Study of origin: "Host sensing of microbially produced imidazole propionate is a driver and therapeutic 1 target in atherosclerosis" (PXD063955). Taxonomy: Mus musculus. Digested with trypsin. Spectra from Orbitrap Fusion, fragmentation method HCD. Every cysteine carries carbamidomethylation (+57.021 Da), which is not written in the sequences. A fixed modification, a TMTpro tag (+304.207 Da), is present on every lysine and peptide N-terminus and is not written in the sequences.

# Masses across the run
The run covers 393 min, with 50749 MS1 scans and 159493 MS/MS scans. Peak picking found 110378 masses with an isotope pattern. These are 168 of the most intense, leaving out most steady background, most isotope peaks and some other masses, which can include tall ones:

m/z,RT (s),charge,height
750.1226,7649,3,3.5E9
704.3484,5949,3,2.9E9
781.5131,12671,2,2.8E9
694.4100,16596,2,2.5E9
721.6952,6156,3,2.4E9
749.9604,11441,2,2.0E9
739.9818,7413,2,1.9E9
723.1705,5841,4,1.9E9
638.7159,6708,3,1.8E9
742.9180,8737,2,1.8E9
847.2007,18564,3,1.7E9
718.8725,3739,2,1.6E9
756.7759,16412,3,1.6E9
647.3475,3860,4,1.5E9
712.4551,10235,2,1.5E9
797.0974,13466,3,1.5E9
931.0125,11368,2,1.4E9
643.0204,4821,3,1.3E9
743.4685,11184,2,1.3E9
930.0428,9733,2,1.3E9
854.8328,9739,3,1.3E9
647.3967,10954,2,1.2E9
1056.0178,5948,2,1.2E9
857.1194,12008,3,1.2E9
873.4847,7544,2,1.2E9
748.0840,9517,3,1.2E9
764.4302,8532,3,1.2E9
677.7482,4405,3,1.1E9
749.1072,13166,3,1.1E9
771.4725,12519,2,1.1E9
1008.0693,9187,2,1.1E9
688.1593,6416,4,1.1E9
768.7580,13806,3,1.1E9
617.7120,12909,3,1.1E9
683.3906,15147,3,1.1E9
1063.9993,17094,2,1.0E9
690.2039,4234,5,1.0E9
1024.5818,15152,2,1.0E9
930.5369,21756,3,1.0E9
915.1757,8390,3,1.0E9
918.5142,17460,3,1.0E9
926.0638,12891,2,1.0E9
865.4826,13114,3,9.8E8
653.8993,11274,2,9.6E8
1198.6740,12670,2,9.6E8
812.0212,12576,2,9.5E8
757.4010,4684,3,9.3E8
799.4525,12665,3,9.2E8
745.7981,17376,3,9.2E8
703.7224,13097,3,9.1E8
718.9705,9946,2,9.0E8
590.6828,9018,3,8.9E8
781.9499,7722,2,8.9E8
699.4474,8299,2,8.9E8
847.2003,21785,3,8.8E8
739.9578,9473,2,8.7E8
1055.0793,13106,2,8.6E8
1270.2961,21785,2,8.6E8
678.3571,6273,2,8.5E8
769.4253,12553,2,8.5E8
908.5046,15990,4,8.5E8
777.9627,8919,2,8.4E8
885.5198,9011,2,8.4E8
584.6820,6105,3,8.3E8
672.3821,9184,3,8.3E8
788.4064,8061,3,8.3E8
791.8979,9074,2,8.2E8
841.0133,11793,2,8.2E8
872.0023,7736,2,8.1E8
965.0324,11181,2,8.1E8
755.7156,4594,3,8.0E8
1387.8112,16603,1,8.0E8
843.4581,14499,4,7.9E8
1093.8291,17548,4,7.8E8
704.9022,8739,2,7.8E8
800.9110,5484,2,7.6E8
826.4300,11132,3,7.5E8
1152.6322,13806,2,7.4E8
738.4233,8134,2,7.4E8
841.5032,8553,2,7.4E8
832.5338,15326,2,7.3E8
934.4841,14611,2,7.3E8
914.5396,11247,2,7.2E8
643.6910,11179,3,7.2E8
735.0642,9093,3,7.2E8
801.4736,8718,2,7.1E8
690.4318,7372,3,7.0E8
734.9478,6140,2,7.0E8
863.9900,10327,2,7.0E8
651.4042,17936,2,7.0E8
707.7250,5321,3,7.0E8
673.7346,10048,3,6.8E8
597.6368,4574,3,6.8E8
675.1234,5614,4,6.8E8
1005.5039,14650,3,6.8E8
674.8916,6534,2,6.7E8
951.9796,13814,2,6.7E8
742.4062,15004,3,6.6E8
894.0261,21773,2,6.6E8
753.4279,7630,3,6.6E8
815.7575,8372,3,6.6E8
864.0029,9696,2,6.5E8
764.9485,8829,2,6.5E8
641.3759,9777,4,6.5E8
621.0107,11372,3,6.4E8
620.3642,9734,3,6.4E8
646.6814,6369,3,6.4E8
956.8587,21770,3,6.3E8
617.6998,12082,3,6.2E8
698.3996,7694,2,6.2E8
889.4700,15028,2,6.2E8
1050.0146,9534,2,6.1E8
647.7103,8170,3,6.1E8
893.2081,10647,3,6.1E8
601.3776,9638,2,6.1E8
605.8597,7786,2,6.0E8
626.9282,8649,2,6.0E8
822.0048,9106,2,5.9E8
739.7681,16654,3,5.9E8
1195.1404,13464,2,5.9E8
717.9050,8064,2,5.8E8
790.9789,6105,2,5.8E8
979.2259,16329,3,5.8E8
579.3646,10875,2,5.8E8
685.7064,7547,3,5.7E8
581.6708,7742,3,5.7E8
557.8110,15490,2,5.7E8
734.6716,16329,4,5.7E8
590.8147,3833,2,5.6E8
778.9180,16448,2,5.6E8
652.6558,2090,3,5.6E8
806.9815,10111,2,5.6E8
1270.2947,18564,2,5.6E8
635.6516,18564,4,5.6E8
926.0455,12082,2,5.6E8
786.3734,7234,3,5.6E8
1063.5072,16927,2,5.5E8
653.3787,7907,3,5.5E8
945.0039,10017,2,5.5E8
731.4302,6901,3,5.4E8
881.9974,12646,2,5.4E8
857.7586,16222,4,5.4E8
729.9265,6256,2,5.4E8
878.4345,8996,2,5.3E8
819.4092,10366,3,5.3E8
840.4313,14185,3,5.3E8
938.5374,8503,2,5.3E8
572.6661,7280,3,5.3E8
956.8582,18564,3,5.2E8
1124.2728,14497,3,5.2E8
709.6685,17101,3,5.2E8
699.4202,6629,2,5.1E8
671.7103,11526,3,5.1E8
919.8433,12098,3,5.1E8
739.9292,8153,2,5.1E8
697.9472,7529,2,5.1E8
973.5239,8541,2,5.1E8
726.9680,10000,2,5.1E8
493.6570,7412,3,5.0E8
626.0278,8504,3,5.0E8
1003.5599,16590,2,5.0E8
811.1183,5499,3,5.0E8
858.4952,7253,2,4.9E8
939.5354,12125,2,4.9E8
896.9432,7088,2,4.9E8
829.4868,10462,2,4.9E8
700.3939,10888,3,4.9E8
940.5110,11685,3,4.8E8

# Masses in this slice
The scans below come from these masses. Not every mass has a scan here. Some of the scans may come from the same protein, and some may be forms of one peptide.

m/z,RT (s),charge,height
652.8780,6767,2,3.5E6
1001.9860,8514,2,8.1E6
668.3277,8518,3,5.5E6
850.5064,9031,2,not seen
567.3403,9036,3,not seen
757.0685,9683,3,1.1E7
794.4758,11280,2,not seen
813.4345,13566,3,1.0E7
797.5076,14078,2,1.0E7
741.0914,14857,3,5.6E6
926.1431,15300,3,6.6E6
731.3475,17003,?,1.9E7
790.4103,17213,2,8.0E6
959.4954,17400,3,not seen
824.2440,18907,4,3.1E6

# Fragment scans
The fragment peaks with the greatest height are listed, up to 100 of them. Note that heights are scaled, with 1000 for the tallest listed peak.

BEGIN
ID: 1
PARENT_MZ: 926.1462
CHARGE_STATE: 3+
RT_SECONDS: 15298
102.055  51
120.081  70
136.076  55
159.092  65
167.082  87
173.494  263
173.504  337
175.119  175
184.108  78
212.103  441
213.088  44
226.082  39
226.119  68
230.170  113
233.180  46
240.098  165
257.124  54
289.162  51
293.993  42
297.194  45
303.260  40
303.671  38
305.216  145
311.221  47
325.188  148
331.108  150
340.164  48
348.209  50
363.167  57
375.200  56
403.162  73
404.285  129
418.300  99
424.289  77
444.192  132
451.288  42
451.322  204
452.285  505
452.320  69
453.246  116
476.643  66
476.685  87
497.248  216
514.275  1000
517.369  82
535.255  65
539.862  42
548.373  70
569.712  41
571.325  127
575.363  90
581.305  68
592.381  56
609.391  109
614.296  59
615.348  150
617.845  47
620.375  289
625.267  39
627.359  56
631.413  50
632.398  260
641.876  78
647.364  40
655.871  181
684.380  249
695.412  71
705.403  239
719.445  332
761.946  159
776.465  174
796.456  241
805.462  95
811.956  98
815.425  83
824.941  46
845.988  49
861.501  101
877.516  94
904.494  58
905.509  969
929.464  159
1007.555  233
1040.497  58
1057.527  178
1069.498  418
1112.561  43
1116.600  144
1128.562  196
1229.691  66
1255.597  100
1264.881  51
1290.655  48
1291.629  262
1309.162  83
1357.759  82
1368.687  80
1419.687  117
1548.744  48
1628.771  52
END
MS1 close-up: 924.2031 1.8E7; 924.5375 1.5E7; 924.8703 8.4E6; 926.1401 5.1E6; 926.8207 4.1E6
Hits: {"FPAVGEPNIQQYAQNMGLPQNR": "secure, 99%"}
From: UDP-N-acetylglucosamine--peptide N-acetylglucosaminyltransferase 110 kDa subunit (Ogt, Q8CGY8)
Annotated peaks: imm E (102.055); imm F (120.081); imm Y (136.076); y1 (175.119); internal PN-CO (184.108); internal PN (212.103); internal PQ (226.119); internal QQ (257.124); y2 (289.162); cleaved tag (305.216); internal PNI (325.188); internal PQN (340.164); internal QYA (363.167); a1 (424.289); b1 (452.285); internal PNIQ (453.246); y4-NH3 (497.248); y4 (514.275); internal PNIQQ (581.305); a3 (592.381); b3 (620.375); y5 (627.359); y6 (684.380); b4 (719.445); b5 (776.465); y7 (815.425); a6 (877.516); b6 (905.509); y8 (929.464); y9-NH3 (1040.497); y9 (1057.527); b8 (1116.600); y10 (1128.562); b9 (1229.691); y11 (1291.629); b10 (1357.759); y12 (1419.687)

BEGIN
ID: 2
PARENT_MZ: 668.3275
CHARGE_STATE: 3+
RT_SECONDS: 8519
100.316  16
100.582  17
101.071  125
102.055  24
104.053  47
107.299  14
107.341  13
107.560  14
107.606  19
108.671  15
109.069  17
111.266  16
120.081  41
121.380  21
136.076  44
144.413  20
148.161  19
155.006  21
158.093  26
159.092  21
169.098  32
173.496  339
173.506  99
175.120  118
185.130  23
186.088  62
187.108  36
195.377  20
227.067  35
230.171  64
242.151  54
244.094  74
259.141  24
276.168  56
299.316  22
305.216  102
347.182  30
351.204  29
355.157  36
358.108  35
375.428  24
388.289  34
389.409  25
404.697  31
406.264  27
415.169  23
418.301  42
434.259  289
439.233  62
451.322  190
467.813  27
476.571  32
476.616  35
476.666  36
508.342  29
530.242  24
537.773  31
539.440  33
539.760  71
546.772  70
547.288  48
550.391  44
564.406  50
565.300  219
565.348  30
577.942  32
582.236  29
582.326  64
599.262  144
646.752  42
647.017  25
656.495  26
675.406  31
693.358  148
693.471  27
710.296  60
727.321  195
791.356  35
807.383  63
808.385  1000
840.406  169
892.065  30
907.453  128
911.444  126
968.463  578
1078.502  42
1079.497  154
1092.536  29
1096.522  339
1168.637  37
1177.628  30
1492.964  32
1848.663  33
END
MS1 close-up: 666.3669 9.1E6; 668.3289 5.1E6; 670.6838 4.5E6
Hits: {"EMQDVQGALQCYTR": "secure, 99%"}
From: UDP-N-acetylglucosamine--peptide N-acetylglucosaminyltransferase 110 kDa subunit (Ogt, Q8CGY8)
Annotated peaks: imm Q (101.071); imm E (102.055); imm M (104.053); imm Y (136.076); y1-NH3 (158.093); y1 (175.120); internal AL (185.130); internal QG (186.088); internal LQ (242.151); internal QD (244.094); y2-NH3 (259.141); y2 (276.168); cleaved tag (305.216); y5-H2O^2 (355.157); a1 (406.264); b1 (434.259); y3 (439.233); y9-H2O^2 (539.760); b2-H2O (547.288); b2 (565.300); y4-NH3 (582.236); y4 (599.262); b3 (693.358); y5-NH3 (710.296); y5 (727.321); b4-NH3 (791.356); b4 (808.385); y6 (840.406); b5 (907.453); y7 (911.444); y8 (968.463); y9-NH3 (1079.497); b7 (1092.536); y9 (1096.522)

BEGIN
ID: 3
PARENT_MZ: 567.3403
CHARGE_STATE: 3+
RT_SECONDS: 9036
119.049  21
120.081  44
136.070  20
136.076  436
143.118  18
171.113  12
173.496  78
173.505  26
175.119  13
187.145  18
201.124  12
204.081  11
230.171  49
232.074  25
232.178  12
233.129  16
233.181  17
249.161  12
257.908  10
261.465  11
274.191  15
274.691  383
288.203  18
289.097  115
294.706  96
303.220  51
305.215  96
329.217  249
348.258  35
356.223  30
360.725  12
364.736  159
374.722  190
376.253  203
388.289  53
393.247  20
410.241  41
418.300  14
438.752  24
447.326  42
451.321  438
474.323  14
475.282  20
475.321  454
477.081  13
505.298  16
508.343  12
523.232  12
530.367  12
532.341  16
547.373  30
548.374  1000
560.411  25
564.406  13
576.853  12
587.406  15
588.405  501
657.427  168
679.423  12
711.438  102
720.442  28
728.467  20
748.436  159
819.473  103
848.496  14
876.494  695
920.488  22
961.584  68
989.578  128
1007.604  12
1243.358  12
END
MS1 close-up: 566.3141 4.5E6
Hits: {"AVICAGLYPK": "secure, 99%"}
From: ATP-dependent DNA/RNA helicase DHX36 (Dhx36, Q8VHK9)
Annotated peaks: imm Y (136.076); internal GL-CO (143.118); internal GL (171.113); internal CA-CO (204.081); internal CA (232.074); y2^2 (274.691); internal CAG (289.097); cleaved tag (305.215); a1 (348.258); y3^2 (356.223); b1 (376.253); a2 (447.326); y1 (451.321); b2 (475.321); y2-H2O (530.367); y2 (548.374); a3 (560.411); b3 (588.405); y3 (711.438); a4 (720.442); b4 (748.436); b5 (819.473); a6 (848.496); b6 (876.494); a7 (961.584); b7 (989.578)

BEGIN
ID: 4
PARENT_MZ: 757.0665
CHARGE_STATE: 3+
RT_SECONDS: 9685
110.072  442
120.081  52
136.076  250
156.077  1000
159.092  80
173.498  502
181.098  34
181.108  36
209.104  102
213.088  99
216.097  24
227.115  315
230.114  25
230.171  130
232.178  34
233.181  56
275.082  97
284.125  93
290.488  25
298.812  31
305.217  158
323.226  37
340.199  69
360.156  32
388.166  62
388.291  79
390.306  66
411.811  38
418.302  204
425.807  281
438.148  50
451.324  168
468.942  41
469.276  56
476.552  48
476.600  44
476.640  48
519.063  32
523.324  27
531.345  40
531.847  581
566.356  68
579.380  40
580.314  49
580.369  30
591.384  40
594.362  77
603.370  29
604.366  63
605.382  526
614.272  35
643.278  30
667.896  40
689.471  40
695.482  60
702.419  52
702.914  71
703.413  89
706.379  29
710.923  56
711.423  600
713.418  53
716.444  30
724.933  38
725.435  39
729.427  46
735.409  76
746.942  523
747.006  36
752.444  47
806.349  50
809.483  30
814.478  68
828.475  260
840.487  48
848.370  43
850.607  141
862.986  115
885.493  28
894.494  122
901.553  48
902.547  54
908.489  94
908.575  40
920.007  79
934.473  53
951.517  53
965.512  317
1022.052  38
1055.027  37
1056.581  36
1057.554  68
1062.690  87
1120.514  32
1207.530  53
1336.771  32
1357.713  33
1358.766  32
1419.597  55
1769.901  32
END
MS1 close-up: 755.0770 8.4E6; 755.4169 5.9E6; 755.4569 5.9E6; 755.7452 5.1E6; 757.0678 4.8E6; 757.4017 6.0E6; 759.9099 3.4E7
Hits: {"LKPDFPDAYCNLAH": "secure, 99%"}
From: UDP-N-acetylglucosamine--peptide N-acetylglucosaminyltransferase 110 kDa subunit (Ogt, Q8CGY8)
Annotated peaks: imm H (110.072); imm F (120.081); imm Y (136.076); y1 (156.077); y2-H2O (209.104); internal PD (213.088); y2 (227.115); internal CN (275.082); internal PDA (284.125); cleaved tag (305.217); y3 (340.199); internal PDF (360.156); internal CNL (388.166); a1 (390.306); b1 (418.302); b2^2 (425.807); internal YCN (438.148); b4^2 (531.847); b5^2 (605.382); y5 (614.272); internal PDFPDA (643.278); b7-H2O^2 (702.419); b7-NH3^2 (702.914); b7-NH3^2 iso1 (703.413); b7^2 (711.423); b8^2 (746.942); b9^2 (828.475); y7 (848.370); b2 (850.607); b10^2 (908.489); b11^2 (965.512); b12^2 (1022.052); b4 (1062.690); y10 (1207.530); y12 (1419.597)

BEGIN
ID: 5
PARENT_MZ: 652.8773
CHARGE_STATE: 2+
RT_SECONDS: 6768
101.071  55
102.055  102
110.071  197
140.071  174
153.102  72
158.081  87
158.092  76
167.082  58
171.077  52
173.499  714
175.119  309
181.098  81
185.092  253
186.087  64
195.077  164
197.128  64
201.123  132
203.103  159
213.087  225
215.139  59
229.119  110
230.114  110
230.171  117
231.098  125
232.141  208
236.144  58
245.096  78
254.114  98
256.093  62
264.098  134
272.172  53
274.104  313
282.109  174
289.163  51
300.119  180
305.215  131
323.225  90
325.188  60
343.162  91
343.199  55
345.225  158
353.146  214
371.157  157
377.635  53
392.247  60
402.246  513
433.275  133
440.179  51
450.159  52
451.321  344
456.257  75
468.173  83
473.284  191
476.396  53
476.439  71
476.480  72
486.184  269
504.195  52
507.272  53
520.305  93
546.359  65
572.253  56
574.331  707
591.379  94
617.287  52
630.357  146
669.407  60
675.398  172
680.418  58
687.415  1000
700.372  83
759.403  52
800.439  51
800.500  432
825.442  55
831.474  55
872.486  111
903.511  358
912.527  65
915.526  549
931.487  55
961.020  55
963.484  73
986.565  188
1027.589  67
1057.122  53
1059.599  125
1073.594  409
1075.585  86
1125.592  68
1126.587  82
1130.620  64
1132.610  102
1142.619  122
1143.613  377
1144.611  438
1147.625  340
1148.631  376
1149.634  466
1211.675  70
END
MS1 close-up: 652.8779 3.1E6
Hits: {"QIELDLNR": "probable, 90%"}
From: TBC1 domain family member 2A (Tbc1d2, B1AVH7)
Annotated peaks: imm Q (101.071); imm E (102.055); y1-NH3 (158.092); y1 (175.119); y2 (289.163); cleaved tag (305.215); y3 (402.246); b1 (433.275); b2 (546.359); y5 (630.357); b3 (675.398); y6 (759.403); y7 (872.486); b5 (903.511)

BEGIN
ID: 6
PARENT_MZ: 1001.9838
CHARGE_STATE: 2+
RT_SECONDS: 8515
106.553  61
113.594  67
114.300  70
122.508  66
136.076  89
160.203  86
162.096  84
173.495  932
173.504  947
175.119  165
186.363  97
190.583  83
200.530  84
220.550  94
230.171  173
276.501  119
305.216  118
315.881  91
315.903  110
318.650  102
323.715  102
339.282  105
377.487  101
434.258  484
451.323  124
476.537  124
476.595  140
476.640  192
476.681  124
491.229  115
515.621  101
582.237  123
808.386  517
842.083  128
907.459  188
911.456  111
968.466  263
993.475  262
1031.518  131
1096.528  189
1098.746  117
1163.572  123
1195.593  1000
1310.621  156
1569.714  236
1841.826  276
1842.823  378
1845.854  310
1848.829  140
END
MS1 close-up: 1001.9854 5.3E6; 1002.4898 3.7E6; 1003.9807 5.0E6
Same neutral mass as scan 2, at another charge and at about the same time. The peaks in common include scan 2's b1, b4, b5, y1, y8 and y9.
Hits: {"EMQDVQGALQCYTR": "secure, 99%"}
From: UDP-N-acetylglucosamine--peptide N-acetylglucosaminyltransferase 110 kDa subunit (Ogt, Q8CGY8)
Annotated peaks: imm Y (136.076); y1 (175.119); cleaved tag (305.216); b1 (434.258); y4-NH3 (582.237); b4 (808.386); b5 (907.459); y8 (968.466); precursor-NH3^2 (993.475); y9 (1096.528); b8 (1163.572); y10 (1195.593); y11 (1310.621); y13 (1569.714)

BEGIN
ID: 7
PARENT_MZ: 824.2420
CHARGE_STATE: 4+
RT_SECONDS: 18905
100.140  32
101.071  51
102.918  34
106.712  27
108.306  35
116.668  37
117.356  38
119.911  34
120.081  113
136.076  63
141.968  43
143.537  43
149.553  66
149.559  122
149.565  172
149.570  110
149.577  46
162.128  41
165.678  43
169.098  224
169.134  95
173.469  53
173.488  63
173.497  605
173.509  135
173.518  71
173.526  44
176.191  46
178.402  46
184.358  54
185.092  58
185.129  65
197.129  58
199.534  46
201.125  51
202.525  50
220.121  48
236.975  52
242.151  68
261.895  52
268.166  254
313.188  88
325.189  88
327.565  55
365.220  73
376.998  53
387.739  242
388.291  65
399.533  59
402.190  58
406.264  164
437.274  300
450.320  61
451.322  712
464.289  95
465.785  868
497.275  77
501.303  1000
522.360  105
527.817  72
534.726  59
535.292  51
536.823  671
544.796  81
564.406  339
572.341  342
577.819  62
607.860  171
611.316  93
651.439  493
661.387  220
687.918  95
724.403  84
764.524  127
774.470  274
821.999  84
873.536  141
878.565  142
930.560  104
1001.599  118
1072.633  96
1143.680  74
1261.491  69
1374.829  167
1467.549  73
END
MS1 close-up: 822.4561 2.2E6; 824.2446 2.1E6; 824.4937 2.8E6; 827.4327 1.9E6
Hits: {"TPTGLVGAAAALQPVPAVPSALQNISLK selected as M+1": "probable, 95%"}
From: TBC1 domain family member 2A (Tbc1d2, B1AVH7)
Annotated peaks: imm Q (101.071); internal VPA (268.166); internal ALQ (313.188); internal QPV (325.189); internal PVPA (365.220); b1 (406.264); y1 (451.322); internal PVPAV (464.289); internal PSALQ (497.275); y2 (564.406); internal PSALQN (611.316); y3 (651.439); b4 (661.387); y10^2 (687.918); y4 (764.524); b5 (774.470); b6 (873.536); y5 (878.565); b7 (930.560); b8 (1001.599); b9 (1072.633); b10 (1143.680); y10 (1374.829)

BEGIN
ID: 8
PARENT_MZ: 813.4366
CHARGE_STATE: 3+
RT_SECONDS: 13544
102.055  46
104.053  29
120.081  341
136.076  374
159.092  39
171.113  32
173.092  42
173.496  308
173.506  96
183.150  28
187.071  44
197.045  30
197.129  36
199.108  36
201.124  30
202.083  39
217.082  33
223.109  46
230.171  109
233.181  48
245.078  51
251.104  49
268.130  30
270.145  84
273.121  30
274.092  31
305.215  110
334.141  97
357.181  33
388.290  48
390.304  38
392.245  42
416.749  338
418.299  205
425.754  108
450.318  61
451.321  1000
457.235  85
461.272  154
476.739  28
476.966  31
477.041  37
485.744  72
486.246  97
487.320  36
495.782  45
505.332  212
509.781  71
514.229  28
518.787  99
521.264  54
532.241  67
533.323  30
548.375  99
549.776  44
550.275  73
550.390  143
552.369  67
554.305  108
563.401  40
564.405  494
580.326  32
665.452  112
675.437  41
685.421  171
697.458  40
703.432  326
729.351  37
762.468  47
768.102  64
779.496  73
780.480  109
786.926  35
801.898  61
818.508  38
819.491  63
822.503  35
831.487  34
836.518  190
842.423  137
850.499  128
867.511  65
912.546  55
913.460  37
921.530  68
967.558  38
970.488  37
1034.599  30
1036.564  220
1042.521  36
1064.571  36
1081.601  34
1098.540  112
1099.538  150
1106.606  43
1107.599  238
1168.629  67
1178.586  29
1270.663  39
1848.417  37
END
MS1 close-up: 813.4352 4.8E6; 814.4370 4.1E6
Hits: {"ISPTFADAYSNMGNTLK": "secure, 99%"}
From: UDP-N-acetylglucosamine--peptide N-acetylglucosaminyltransferase 110 kDa subunit (Ogt, Q8CGY8)
Annotated peaks: imm M (104.053); imm F (120.081); imm Y (136.076); internal PT-CO (171.113); internal AD (187.071); internal PT (199.108); internal SN (202.083); internal YS-CO (223.109); internal YS (251.104); internal GNT (273.121); cleaved tag (305.215); internal FAD (334.141); a1 (390.304); b1 (418.299); y1 (451.321); b2-H2O (487.320); b2 (505.332); internal PTFAD (532.241); y2 (564.405); y3 (665.452); a4 (675.437); b4-H2O (685.421); b4 (703.432); y4-NH3 (762.468); y4 (779.496); y5-H2O (818.508); y5-NH3 (819.491); a5 (822.503); y5 (836.518); b5 (850.499); b6 (921.530); y6 (967.558); b7 (1036.564); y7-NH3 (1064.571); y7 (1081.601); b8 (1107.599); y8 (1168.629); b9 (1270.663)

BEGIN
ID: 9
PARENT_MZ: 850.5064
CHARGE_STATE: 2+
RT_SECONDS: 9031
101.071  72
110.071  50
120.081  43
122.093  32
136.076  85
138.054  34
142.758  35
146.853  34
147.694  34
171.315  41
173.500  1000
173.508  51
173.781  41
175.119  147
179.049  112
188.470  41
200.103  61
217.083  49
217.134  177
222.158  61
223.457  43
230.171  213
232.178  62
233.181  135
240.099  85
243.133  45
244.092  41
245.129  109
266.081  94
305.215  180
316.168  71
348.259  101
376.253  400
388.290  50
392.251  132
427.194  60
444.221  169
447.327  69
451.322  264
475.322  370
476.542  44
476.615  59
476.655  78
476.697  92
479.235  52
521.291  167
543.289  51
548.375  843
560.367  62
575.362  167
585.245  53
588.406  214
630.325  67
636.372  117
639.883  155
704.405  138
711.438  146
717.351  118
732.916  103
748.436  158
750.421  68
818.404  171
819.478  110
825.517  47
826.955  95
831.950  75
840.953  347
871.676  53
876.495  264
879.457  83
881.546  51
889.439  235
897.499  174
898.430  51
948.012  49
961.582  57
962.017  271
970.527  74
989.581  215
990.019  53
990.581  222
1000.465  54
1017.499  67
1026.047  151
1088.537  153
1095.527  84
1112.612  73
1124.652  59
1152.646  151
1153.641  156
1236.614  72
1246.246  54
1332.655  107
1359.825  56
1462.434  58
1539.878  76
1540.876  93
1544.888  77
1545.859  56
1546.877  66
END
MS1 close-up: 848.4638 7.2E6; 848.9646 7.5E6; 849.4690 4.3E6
The same neutral mass as scan 3, at another charge and at about the same time. The peaks in common include scan 3's b3, b4, b5, b6, b7, y1, y2 and y3.
Hits: {"AVICAGLYPK": "secure, 99%"}
From: ATP-dependent DNA/RNA helicase DHX36 (Dhx36, Q8VHK9)
Annotated peaks: imm Y (136.076); cleaved tag (305.215); a1 (348.259); b1 (376.253); a2 (447.327); y1 (451.322); b2 (475.322); y2 (548.375); b3 (588.406); y3 (711.438); b4 (748.436); b5 (819.478); b6 (876.495); y5 (881.546); a7 (961.582); b7 (989.581); b7 iso1 (990.581); y7 (1112.612); a8 (1124.652); b8 (1152.646); b8 iso1 (1153.641)

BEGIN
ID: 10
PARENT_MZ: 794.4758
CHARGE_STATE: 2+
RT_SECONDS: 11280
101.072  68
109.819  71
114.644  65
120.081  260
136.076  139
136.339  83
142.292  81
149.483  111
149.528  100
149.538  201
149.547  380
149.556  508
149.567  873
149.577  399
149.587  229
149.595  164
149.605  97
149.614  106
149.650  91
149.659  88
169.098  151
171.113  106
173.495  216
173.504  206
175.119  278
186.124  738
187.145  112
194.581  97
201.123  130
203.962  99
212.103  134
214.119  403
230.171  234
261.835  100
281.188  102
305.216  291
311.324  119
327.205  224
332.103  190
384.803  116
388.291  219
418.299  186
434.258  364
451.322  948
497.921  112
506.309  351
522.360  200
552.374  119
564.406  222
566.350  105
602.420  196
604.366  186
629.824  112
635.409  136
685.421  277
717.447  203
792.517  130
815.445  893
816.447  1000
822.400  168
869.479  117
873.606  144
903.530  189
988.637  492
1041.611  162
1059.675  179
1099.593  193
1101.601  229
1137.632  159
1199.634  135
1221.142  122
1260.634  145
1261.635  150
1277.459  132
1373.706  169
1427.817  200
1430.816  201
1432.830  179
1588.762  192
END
Hits: {"EIGLWYAK": "secure, 99%"}
From: ATP-dependent DNA/RNA helicase DHX36 (Dhx36, Q8VHK9)
Annotated peaks: imm Y (136.076); cleaved tag (305.216); b1 (434.258); y1 (451.322); y2 (522.360); b3 (604.366); y3 (685.421); b4 (717.447); b5 (903.530); y6 (1041.611); b7 (1137.632)

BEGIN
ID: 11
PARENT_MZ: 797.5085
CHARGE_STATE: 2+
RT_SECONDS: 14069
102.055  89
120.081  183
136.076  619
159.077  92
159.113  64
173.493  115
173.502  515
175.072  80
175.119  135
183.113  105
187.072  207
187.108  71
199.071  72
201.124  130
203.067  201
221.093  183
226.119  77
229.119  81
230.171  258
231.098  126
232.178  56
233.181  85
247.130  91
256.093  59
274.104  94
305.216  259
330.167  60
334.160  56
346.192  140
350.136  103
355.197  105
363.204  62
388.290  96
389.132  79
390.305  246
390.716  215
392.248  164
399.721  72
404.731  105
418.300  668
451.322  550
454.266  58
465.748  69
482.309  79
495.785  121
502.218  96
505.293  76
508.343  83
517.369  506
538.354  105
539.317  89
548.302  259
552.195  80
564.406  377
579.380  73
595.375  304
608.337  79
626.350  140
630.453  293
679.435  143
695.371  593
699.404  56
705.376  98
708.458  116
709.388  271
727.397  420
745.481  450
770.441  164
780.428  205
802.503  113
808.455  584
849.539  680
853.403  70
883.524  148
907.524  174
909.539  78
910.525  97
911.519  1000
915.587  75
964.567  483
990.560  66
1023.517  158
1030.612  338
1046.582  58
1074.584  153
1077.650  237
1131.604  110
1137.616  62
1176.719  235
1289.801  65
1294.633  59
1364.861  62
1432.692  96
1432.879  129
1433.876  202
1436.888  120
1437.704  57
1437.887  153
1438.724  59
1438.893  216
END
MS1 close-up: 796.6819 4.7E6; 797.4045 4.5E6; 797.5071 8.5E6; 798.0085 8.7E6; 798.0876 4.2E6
Hits: {"IVLN[Deamidated]GIDLK": "secure, 99%"}
From: UDP-N-acetylglucosamine--peptide N-acetylglucosaminyltransferase 110 kDa subunit (Ogt, Q8CGY8)
Annotated peaks: cleaved tag (305.216); a1 (390.305); b1 (418.300); y1 (451.322); b2 (517.369); y2 (564.406); b3 (630.453); y3 (679.435); b4 (745.481); b5 (802.503); y5 (849.539); b6 (915.587); y6 (964.567); b7 (1030.612); y7 (1077.650); y8 (1176.719)

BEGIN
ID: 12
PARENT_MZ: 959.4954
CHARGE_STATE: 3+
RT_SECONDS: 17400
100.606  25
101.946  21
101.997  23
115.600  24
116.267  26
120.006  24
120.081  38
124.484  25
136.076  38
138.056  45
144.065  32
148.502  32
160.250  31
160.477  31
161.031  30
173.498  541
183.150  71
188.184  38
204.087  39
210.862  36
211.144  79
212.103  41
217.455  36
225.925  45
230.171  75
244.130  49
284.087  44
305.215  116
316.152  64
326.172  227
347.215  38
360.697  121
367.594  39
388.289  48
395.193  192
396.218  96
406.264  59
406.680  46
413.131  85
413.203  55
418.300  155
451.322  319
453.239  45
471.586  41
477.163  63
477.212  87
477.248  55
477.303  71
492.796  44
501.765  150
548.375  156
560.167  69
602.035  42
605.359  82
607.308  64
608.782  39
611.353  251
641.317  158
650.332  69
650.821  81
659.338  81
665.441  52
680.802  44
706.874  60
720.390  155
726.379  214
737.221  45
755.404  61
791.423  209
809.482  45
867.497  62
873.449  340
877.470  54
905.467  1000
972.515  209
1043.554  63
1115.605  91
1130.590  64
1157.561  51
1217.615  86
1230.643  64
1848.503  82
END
Hits: {"TAQDANPLDSIDLSSAVFDCK selected as M+1": "secure, 99%"}
From: TBC1 domain family member 2A (Tbc1d2, B1AVH7)
Annotated peaks: imm F (120.081); internal PL-CO (183.150); internal PL (211.144); internal NP (212.103); cleaved tag (305.215); internal LDS (316.152); internal PLD (326.172); b1 (406.264); internal PLDS (413.203); y1 (451.322); b2 (477.303); b3 (605.359); y2 (611.353); internal PLDSID (641.317); b4 (720.390); y3 (726.379); b5 (791.423); y4 (873.449); a6 (877.470); b6 (905.467); y5 (972.515); y6 (1043.554); b8 (1115.605); y7 (1130.590); y8 (1217.615); b9 (1230.643)

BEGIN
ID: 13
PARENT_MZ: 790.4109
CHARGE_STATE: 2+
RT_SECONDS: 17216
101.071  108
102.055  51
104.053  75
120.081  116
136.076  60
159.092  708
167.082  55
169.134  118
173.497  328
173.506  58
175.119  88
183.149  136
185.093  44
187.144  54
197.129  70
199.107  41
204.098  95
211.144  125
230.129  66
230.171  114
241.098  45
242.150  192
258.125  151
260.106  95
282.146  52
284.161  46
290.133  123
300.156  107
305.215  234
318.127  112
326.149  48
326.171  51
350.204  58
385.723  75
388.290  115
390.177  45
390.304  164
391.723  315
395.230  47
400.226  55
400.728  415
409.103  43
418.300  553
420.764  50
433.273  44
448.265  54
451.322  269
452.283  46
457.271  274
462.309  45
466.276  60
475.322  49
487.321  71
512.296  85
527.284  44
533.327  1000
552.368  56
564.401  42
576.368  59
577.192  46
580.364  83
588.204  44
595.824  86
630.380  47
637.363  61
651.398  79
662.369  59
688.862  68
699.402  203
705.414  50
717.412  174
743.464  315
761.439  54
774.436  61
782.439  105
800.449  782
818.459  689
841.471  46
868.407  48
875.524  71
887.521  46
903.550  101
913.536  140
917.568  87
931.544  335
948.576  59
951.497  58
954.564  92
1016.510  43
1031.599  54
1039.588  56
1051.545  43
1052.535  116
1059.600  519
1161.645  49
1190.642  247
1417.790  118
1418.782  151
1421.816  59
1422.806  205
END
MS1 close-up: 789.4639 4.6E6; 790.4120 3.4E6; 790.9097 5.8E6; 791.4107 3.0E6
Hits: {"IDPSTLQMWAN": "secure, 99%"}
From: UDP-N-acetylglucosamine--peptide N-acetylglucosaminyltransferase 110 kDa subunit (Ogt, Q8CGY8)
Annotated peaks: imm Q (101.071); imm M (104.053); imm W (159.092); internal PS-H2O (167.082); internal PS (185.093); y2 (204.098); internal WA-CO (230.129); internal LQ (242.150); internal WA (258.125); internal QM (260.106); internal MW-CO (290.133); cleaved tag (305.215); internal MW (318.127); y3 (390.177); a1 (390.304); b1 (418.300); internal PSTLQ (527.284); b2 (533.327); b3 (630.380); b4-H2O (699.402); b4 (717.412); b5-H2O (800.449); b5 (818.459); a6 (903.550); b6-H2O (913.536); b6 (931.544); b7 (1059.600); b8 (1190.642)

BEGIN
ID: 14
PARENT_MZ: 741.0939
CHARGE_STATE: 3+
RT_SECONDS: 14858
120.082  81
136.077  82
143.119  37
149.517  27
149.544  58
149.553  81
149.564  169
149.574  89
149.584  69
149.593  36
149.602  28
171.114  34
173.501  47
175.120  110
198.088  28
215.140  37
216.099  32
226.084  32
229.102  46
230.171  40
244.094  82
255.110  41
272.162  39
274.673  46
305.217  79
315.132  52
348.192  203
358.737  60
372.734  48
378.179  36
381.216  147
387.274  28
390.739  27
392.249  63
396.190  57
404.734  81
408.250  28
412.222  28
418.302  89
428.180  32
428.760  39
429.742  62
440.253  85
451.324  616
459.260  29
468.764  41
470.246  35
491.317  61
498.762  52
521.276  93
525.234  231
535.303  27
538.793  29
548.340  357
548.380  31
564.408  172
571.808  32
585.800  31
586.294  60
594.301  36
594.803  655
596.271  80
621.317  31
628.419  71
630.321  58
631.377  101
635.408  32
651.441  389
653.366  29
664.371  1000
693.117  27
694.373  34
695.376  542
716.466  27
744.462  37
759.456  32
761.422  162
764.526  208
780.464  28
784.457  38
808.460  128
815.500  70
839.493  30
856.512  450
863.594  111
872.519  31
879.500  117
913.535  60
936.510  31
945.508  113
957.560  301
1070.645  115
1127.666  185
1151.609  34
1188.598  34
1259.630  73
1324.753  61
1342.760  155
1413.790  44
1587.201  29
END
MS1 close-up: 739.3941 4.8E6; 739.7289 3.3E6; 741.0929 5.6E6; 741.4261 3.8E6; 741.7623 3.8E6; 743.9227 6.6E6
Hits: {"LMDPPSNEAVVLSIK": "secure, 99%"}
From: ATP-dependent DNA/RNA helicase DHX36 (Dhx36, Q8VHK9)
Annotated peaks: cleaved tag (305.217); internal NEA (315.132); internal PPSN (396.190); b1 (418.302); internal PSNE (428.180); y1 (451.324); internal PPSNE (525.234); y2 (564.408); internal PPSNEA (596.271); y3 (651.441); b3 (664.371); b4 (761.422); y4 (764.526); y5 (863.594); b6 (945.508); b8 (1188.598); b9 (1259.630)

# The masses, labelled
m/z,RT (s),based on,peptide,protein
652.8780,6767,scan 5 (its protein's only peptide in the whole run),QIELDLNR,Tbc1d2 (rests on one peptide)
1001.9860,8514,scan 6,EMQDVQGALQCYTR,Ogt
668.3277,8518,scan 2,EMQDVQGALQCYTR,Ogt
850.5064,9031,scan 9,AVICAGLYPK,Dhx36
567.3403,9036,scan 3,AVICAGLYPK,Dhx36
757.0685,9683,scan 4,LKPDFPDAYCNLAH,Ogt
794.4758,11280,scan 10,EIGLWYAK,Dhx36
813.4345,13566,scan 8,ISPTFADAYSNMGNTLK,Ogt
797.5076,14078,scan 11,IVLN[Deamidated]GIDLK,Ogt
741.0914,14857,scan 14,LMDPPSNEAVVLSIK,Dhx36
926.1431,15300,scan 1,FPAVGEPNIQQYAQNMGLPQNR,Ogt
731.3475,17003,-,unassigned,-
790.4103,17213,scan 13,IDPSTLQMWAN,Ogt
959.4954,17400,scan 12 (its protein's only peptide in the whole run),TAQDANPLDSIDLSSAVFDCK selected as M+1,Tbc1d2 (rests on one peptide)
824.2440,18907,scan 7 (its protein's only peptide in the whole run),TPTGLVGAAAALQPVPAVPSALQNISLK selected as M+1,Tbc1d2 (rests on one peptide)

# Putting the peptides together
- Scans 1, 2, 4, 6, 8, 11 and 13: 6 peptides of UDP-N-acetylglucosamine--peptide N-acetylglucosaminyltransferase 110 kDa subunit (Ogt, Q8CGY8). These scans cover residues 390-420, 458-471, 734-742, 853-863 and 878-899 of its 1046 residues.
- Scans 3, 9, 10 and 14: 3 peptides of ATP-dependent DNA/RNA helicase DHX36 (Dhx36, Q8VHK9). These scans cover residues 54-61, 651-665 and 826-835 of its 1001 residues.
- Scans 5, 7 and 12: 3 peptides of TBC1 domain family member 2A (Tbc1d2, B1AVH7). These scans cover residues 81-101, 185-212 and 663-670 of its 922 residues.